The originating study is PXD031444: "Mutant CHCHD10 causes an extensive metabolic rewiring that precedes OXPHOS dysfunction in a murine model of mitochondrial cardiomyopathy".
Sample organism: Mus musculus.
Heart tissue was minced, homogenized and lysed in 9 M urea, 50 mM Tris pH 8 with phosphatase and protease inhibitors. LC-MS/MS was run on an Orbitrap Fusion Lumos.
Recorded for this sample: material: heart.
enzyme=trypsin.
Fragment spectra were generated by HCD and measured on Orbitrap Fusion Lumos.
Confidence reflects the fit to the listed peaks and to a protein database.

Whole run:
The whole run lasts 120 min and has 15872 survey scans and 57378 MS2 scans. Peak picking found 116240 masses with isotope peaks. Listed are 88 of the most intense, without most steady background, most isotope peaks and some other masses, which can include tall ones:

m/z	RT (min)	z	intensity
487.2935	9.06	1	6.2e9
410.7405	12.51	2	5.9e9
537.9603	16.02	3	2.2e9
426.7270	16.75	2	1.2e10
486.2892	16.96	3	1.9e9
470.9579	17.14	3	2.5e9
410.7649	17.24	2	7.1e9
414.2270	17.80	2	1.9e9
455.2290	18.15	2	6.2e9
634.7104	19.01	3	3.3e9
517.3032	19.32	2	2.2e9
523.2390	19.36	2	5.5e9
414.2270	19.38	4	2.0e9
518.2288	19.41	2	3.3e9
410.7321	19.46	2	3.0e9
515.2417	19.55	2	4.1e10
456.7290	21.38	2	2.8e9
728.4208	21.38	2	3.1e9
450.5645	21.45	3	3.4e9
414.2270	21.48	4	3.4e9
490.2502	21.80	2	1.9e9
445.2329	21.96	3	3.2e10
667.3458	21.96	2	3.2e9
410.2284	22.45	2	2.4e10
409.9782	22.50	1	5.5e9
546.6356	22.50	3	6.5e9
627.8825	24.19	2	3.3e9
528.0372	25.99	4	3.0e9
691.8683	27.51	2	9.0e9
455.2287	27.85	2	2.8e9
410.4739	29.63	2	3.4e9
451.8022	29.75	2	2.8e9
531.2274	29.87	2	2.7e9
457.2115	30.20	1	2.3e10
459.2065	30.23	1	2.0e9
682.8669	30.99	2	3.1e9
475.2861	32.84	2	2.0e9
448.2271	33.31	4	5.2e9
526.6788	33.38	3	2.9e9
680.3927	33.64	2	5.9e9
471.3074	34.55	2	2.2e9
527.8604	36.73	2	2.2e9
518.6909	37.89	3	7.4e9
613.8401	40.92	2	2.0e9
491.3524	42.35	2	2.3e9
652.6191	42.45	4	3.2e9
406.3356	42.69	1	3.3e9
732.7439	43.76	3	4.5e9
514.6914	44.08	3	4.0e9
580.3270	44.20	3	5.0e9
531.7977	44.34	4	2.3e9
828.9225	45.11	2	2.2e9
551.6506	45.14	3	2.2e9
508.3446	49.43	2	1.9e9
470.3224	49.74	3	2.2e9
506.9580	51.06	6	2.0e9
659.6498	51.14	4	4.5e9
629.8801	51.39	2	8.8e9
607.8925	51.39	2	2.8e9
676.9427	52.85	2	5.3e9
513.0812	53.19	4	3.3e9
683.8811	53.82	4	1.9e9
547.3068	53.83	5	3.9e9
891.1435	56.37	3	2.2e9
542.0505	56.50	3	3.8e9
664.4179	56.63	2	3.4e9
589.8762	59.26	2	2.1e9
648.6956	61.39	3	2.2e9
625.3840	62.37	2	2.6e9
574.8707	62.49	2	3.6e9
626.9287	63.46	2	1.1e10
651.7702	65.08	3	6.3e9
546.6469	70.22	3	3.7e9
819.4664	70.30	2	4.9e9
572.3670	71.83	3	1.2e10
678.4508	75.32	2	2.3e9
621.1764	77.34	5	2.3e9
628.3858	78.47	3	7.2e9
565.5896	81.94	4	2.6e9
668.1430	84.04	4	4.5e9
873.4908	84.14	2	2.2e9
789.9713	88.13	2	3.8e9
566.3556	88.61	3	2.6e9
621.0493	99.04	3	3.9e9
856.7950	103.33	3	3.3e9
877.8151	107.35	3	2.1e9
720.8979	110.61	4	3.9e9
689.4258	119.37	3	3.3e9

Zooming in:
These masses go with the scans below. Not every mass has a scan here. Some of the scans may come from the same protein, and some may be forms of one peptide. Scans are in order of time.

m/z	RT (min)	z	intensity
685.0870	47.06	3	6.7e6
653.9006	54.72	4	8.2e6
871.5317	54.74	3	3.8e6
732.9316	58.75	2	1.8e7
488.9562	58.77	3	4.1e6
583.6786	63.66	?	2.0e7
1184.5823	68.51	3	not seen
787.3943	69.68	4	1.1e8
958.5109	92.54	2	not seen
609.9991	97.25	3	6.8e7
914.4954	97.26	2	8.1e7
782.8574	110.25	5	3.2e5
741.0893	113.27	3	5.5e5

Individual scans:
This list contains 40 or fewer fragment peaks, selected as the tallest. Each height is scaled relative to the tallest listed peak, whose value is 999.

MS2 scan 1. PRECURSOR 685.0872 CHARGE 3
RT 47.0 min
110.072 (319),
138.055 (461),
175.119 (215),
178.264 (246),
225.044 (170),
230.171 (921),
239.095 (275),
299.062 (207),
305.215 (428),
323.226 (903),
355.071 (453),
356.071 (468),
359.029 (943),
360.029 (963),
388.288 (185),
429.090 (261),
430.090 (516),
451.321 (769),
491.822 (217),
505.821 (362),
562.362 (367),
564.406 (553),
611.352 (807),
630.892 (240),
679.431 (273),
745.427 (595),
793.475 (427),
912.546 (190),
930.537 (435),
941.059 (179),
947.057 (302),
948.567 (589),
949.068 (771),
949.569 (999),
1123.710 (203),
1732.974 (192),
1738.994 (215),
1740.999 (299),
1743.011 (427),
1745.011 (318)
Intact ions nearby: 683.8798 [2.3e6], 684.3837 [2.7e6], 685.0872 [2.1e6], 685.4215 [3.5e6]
Shortlist:
  [TMTpro]-K[TMTpro]SWLHNDLK[TMTpro] | 0.99
Source protein: NADH-ubiquinone oxidoreductase 75 kDa subunit, mitochondrial (Ndufs1, Q91VD9)
Annotation: {"H immonium": 110.072, "whole tag": 305.215, "y1": 451.321, "b3²⁺": 505.821, "b4²⁺": 562.362, "y2": 564.406, "b5²⁺": 630.892, "y3": 679.431, "b7²⁺": 745.427, "y4": 793.475, "y5": 930.537, "b4": 1123.710}

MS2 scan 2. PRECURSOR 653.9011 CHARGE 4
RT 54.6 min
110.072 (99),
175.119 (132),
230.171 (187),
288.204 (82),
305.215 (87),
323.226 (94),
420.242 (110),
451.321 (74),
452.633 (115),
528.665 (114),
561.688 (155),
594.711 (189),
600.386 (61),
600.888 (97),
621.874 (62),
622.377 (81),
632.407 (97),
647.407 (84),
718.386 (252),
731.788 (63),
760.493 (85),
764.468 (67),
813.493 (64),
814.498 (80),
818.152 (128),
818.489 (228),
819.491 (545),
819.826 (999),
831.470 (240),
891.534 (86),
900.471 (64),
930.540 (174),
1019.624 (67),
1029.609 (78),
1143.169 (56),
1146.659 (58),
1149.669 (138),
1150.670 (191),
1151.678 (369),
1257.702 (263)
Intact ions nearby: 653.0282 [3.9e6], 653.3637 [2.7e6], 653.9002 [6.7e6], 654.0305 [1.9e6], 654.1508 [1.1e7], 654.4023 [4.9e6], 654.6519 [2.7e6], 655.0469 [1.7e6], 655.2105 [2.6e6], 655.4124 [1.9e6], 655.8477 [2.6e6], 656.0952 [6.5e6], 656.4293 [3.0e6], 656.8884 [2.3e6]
Shortlist:
  [TMTpro]-DAK[TMTpro]K[TMTpro]PMVVLGSSALQR | 0.90
Source protein: NADH-ubiquinone oxidoreductase 75 kDa subunit, mitochondrial (Ndufs1, Q91VD9)
Annotation: {"y1": 175.119, "whole tag": 305.215, "b1": 420.242, "b4³⁺": 452.633, "b6³⁺": 528.665, "b7³⁺": 561.688, "b8³⁺": 594.711, "b9³⁺": 632.407, "y7": 718.386, "y15³⁺": 731.788, "b15³⁺": 813.493, "y8": 831.470, "y9": 930.540, "y10": 1029.609, "y12": 1257.702}

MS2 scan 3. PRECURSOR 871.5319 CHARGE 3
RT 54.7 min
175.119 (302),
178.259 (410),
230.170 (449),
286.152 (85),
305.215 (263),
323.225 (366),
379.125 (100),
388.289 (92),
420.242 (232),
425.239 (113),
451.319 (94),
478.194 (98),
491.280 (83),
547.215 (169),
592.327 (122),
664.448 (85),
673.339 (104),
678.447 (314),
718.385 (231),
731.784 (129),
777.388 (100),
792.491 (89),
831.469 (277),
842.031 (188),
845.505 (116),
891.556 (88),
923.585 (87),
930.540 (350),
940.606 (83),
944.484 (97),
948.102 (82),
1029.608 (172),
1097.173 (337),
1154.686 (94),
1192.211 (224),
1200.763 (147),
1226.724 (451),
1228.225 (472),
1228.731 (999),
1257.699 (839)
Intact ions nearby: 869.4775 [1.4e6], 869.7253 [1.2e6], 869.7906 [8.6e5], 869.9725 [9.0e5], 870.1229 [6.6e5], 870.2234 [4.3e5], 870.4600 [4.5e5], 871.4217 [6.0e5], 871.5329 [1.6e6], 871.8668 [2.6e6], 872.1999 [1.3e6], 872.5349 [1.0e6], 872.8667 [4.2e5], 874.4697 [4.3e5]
The same neutral mass as scan 2, at another charge and at about the same time. Recurring here: scan 2's b1, y1, y7, y8, y9, y10, y12 and y15³⁺.
Shortlist:
  [TMTpro]-DAK[TMTpro]K[TMTpro]PMVVLGSSALQR | 0.99
Source protein: NADH-ubiquinone oxidoreductase 75 kDa subunit, mitochondrial (Ndufs1, Q91VD9)
Annotation: {"y1": 175.119, "y2-NH3": 286.152, "whole tag": 305.215, "b1": 420.242, "b2": 491.280, "b4²⁺": 678.447, "y7": 718.385, "y15³⁺": 731.784, "b6²⁺": 792.491, "y8": 831.469, "b7²⁺": 842.031, "y13²⁺": 845.505, "b8²⁺": 891.556, "b3": 923.585, "y9": 930.540, "b9²⁺": 948.102, "y10": 1029.608, "y15²⁺": 1097.173, "y12": 1257.699}

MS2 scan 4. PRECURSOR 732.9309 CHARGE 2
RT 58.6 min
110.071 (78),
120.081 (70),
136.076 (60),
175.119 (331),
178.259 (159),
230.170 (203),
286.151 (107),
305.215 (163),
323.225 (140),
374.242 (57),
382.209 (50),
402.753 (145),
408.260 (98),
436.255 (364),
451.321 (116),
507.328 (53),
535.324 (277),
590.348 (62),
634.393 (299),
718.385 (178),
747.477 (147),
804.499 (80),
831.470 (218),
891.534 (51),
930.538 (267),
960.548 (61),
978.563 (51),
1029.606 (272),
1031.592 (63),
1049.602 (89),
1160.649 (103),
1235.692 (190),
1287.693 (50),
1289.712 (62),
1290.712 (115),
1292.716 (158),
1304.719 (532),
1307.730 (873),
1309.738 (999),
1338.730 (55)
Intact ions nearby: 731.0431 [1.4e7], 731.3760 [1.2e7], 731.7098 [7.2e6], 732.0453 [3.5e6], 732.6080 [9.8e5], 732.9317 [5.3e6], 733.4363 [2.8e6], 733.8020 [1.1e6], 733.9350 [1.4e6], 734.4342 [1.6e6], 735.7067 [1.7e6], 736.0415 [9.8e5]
Relative to scan 3, this peptide measures about 1147.73 Da lighter. The peaks in common include scan 3's y1, y7, y8, y9 and y10.
Shortlist:
  [TMTpro]-MVVLGSSALQR | 0.99
Source protein: NADH-ubiquinone oxidoreductase 75 kDa subunit, mitochondrial (Ndufs1, Q91VD9)
Annotation: {"y1": 175.119, "y2-NH3": 286.151, "whole tag": 305.215, "a1": 408.260, "b1": 436.255, "a2": 507.328, "b2": 535.324, "b3": 634.393, "y7": 718.385, "b4": 747.477, "b5": 804.499, "y8": 831.470, "b6": 891.534, "y9": 930.538, "b7-H2O": 960.548, "b7": 978.563, "y10": 1029.606, "b8-H2O": 1031.592, "b8": 1049.602}

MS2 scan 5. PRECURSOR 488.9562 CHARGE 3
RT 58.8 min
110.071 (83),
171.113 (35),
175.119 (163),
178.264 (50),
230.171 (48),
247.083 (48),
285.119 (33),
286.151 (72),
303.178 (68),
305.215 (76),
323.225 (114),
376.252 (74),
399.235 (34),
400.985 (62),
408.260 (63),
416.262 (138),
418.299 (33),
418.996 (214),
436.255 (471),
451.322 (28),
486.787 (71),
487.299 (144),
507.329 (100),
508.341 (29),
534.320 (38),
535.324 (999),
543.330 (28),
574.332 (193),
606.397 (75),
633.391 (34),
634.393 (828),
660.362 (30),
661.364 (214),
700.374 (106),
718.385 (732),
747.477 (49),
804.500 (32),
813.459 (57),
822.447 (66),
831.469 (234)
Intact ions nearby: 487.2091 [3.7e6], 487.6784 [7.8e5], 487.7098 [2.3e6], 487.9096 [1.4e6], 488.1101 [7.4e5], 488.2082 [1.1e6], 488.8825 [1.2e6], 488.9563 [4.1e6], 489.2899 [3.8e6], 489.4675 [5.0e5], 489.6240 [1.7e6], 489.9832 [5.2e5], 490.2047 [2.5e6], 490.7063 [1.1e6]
The same neutral mass as scan 4, in a different charge state and at about the same time. The peaks in common include scan 4's b1, b2, b3, b4, b5, y1, y7 and y8.
Shortlist:
  [TMTpro]-MVVLGSSALQR | 0.99
Source protein: NADH-ubiquinone oxidoreductase 75 kDa subunit, mitochondrial (Ndufs1, Q91VD9)
Annotation: {"int. LG": 171.113, "y1": 175.119, "y2-NH3": 286.151, "y2": 303.178, "whole tag": 305.215, "y3-NH3": 399.235, "a1": 408.260, "y3": 416.262, "b1": 436.255, "y4": 487.299, "a2": 507.329, "b2": 535.324, "y5": 574.332, "a3": 606.397, "b3": 634.393, "y6": 661.364, "y7-H2O": 700.374, "y7": 718.385, "b4": 747.477, "b5": 804.500, "y8-H2O": 813.459, "y8": 831.469}

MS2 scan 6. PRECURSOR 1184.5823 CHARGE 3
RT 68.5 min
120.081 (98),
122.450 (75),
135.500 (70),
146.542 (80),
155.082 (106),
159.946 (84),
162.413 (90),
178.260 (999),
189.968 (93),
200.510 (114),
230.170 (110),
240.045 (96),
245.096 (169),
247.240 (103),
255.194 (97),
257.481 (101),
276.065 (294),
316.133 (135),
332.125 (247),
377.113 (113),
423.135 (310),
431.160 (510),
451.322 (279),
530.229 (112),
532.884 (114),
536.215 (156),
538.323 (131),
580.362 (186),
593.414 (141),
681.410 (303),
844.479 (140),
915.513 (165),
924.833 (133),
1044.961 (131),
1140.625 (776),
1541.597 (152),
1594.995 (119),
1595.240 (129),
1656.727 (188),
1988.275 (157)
Shortlist:
  DC[Carbamidomethyl]FIVYQGHHGDVGAPM[Oxidation]ADVILPGAAYTEK[TMTpro] | 0.75
  DC[Carbamidomethyl]FIVYQGHHGDVGAP[Oxidation]MADVILPGAAYTEK[TMTpro] | 0.10
Localization is not certain.
Source protein: NADH-ubiquinone oxidoreductase 75 kDa subunit, mitochondrial (Ndufs1, Q91VD9)
Annotation for the first candidate: {"F immonium": 120.081, "b2": 276.065, "int. APM[Oxidation]": 316.133, "b3": 423.135, "int. PM[Oxidation]AD": 431.160, "y1": 451.322, "int. PM[Oxidation]ADV": 530.229, "b4": 536.215, "y2": 580.362, "y3": 681.410, "y4": 844.479, "y5": 915.513, "y8": 1140.625, "b15": 1656.727}

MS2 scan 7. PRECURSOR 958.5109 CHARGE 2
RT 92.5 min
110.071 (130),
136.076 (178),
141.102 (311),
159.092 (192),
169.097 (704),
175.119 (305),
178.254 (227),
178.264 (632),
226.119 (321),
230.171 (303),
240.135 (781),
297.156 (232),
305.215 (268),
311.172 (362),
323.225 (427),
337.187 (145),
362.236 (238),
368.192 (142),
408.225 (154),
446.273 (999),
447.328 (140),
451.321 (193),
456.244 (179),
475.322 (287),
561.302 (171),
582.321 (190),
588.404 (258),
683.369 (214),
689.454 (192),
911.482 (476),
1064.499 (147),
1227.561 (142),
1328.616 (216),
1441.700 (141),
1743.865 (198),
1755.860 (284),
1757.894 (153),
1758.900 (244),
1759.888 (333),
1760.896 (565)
Shortlist:
  [TMTpro]-GLLTYTSWEDALSR | 0.99
Source protein: NADH-ubiquinone oxidoreductase 75 kDa subunit, mitochondrial (Ndufs1, Q91VD9)
Annotation: {"Y immonium": 136.076, "W immonium": 159.092, "y1": 175.119, "whole tag": 305.215, "b1": 362.236, "y4": 446.273, "a2": 447.328, "b2": 475.322, "y5": 561.302, "b3": 588.404, "b4": 689.454, "y9": 1064.499, "y10": 1227.561, "y11": 1328.616, "y12": 1441.700}

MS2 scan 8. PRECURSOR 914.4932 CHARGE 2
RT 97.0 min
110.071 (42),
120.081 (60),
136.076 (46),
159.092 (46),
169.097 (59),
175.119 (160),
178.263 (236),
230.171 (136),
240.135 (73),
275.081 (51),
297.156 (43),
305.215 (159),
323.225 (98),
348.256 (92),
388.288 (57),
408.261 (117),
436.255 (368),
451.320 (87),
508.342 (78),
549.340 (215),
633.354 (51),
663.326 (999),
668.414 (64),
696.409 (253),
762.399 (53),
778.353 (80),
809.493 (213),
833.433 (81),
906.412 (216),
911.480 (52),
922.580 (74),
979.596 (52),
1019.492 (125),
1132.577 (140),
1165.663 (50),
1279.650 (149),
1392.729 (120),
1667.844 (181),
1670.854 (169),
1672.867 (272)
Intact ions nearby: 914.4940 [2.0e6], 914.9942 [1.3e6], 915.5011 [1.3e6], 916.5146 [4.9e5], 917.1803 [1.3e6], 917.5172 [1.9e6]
Shortlist:
  [TMTpro]-MLFLLGADGGC[Carbamidomethyl]ITR | 0.99
Source protein: NADH-ubiquinone oxidoreductase 75 kDa subunit, mitochondrial (Ndufs1, Q91VD9)
Annotation: {"F immonium": 120.081, "y1": 175.119, "int. GGC[Carbamidomethyl]": 275.081, "whole tag": 305.215, "a1": 408.261, "b1": 436.255, "b2": 549.340, "y6": 663.326, "a3": 668.414, "b3": 696.409, "y7": 778.353, "b4": 809.493, "y9": 906.412, "b5": 922.580, "b6": 979.596, "y10": 1019.492, "y11": 1132.577, "b8": 1165.663, "y12": 1279.650, "y13": 1392.729}

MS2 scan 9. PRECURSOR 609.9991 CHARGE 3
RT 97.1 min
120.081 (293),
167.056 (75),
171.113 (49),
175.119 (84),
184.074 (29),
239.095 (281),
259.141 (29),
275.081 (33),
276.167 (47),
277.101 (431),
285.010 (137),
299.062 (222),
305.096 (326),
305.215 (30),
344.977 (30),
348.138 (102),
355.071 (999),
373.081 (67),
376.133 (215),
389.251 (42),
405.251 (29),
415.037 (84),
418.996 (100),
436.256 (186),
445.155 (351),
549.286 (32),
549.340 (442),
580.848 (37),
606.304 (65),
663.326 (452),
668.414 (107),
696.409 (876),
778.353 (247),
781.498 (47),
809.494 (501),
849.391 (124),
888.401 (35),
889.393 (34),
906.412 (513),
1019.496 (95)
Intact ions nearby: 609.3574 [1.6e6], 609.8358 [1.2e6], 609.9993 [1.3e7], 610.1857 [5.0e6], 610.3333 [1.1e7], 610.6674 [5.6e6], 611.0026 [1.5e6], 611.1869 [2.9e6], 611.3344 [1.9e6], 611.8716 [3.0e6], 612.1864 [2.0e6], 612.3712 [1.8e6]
The same neutral mass as scan 8, in a different charge state and at about the same time. The peaks in common include that scan's b2, b3, b4, y1, y6, y7, y9 and y10.
Shortlist:
  [TMTpro]-MLFLLGADGGC[Carbamidomethyl]ITR | 0.99
Source protein: NADH-ubiquinone oxidoreductase 75 kDa subunit, mitochondrial (Ndufs1, Q91VD9)
Annotation: {"F immonium": 120.081, "int. LG": 171.113, "y1": 175.119, "y2-NH3": 259.141, "int. GGC[Carbamidomethyl]": 275.081, "y2": 276.167, "whole tag": 305.215, "y3": 389.251, "b1": 436.256, "y4": 549.286, "b2": 549.340, "y5": 606.304, "y6": 663.326, "a3": 668.414, "b3": 696.409, "y7": 778.353, "a4": 781.498, "b4": 809.494, "y8": 849.391, "y9-H2O": 888.401, "y9-NH3": 889.393, "y9": 906.412, "y10": 1019.496}

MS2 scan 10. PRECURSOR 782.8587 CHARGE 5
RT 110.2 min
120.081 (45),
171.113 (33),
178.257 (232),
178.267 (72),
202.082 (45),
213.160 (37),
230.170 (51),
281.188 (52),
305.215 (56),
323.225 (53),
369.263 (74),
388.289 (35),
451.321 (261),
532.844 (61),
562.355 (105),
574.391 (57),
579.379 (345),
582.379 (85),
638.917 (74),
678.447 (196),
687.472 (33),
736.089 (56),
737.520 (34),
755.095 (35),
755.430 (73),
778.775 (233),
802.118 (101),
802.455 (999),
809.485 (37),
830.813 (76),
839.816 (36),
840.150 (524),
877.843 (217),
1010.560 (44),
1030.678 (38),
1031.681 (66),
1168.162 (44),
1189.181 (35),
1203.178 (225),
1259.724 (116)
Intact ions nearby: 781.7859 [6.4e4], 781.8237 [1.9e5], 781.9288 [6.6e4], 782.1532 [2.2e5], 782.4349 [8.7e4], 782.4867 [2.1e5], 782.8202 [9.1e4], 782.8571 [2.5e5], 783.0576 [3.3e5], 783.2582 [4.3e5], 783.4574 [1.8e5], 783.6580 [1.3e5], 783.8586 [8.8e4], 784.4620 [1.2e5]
Shortlist:
  [TMTpro]-K[TMTpro]PMVVLGSSALQRDDGAAILVAVSNMVQK[TMTpro] | 0.99
Source protein: NADH-ubiquinone oxidoreductase 75 kDa subunit, mitochondrial (Ndufs1, Q91VD9)
Annotation: {"int. LG": 171.113, "int. SN": 202.082, "int. VL": 213.160, "whole tag": 305.215, "b1²⁺": 369.263, "y1": 451.321, "b4²⁺": 532.844, "y2-NH3": 562.355, "y2": 579.379, "b5²⁺": 582.379, "b6²⁺": 638.917, "y3": 678.447, "b15³⁺": 736.089, "b1": 737.520, "b16³⁺": 755.095, "b16³⁺ isotope": 755.430, "b17³⁺": 778.775, "b18³⁺": 802.455, "y4": 809.485, "b19³⁺": 840.150, "b20³⁺": 877.843, "y6": 1010.560, "b18²⁺": 1203.178, "b19²⁺": 1259.724}

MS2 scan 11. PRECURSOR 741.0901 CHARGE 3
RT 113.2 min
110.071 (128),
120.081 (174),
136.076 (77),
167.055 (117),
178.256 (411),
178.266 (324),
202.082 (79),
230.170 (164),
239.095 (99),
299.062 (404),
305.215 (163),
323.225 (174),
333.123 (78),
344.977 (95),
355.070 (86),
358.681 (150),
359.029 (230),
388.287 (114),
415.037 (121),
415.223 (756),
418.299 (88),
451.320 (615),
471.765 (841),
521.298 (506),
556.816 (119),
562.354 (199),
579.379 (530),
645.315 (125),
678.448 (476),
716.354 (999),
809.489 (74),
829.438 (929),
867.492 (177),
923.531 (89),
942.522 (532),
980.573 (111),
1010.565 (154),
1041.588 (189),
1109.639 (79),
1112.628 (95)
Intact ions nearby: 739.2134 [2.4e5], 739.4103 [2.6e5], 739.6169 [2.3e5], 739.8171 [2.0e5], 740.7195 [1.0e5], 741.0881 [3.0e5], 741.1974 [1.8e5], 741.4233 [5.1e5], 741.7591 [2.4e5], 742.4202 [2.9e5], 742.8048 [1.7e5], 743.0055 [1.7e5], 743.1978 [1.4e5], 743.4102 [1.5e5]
Shortlist:
  [TMTpro]-D[Dehydrated]DGAAILVAVSNMVQK[TMTpro] | 0.45
  [TMTpro]-DD[Dehydrated]GAAILVAVSNMVQK[TMTpro] | 0.45
Localization is not certain.
Source protein: NADH-ubiquinone oxidoreductase 75 kDa subunit, mitochondrial (Ndufs1, Q91VD9)
Annotation for the first candidate: {"int. SN": 202.082, "whole tag": 305.215, "int. SNM": 333.123, "y1": 451.320, "y2-NH3": 562.354, "y2": 579.379, "b4": 645.315, "y3": 678.448, "b5": 716.354, "y4": 809.489, "b6": 829.438, "y5": 923.531, "b7": 942.522, "y6": 1010.565, "b8": 1041.588, "y7": 1109.639, "b9": 1112.628}

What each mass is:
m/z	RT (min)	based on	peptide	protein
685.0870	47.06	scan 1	[TMTpro]-K[TMTpro]SWLHNDLK[TMTpro]	Ndufs1
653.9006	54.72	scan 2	[TMTpro]-DAK[TMTpro]K[TMTpro]PMVVLGSSALQR	Ndufs1
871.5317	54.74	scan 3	[TMTpro]-DAK[TMTpro]K[TMTpro]PMVVLGSSALQR	Ndufs1
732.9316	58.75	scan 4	[TMTpro]-MVVLGSSALQR	Ndufs1
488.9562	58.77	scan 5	[TMTpro]-MVVLGSSALQR	Ndufs1
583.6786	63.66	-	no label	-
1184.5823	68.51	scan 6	DC[Carbamidomethyl]FIVYQGHHGDVGAPM[Oxidation]ADVILPGAAYTEK[TMTpro] (site uncertain)	Ndufs1
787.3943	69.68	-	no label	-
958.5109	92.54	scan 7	[TMTpro]-GLLTYTSWEDALSR	Ndufs1
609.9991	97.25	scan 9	[TMTpro]-MLFLLGADGGC[Carbamidomethyl]ITR	Ndufs1
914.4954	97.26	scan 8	[TMTpro]-MLFLLGADGGC[Carbamidomethyl]ITR	Ndufs1
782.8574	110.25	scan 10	[TMTpro]-K[TMTpro]PMVVLGSSALQRDDGAAILVAVSNMVQK[TMTpro]	Ndufs1
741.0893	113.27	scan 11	[TMTpro]-D[Dehydrated]DGAAILVAVSNMVQK[TMTpro] (site uncertain)	Ndufs1

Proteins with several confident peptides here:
- Scans 1, 2, 3, 4, 5, 6, 7, 8, 9, 10 and 11: 8 peptides of NADH-ubiquinone oxidoreductase 75 kDa subunit, mitochondrial (Ndufs1, Q91VD9). These scans cover residues 312-325, 420-428, 468-499, 544-557 and 563-592 of its 727 residues.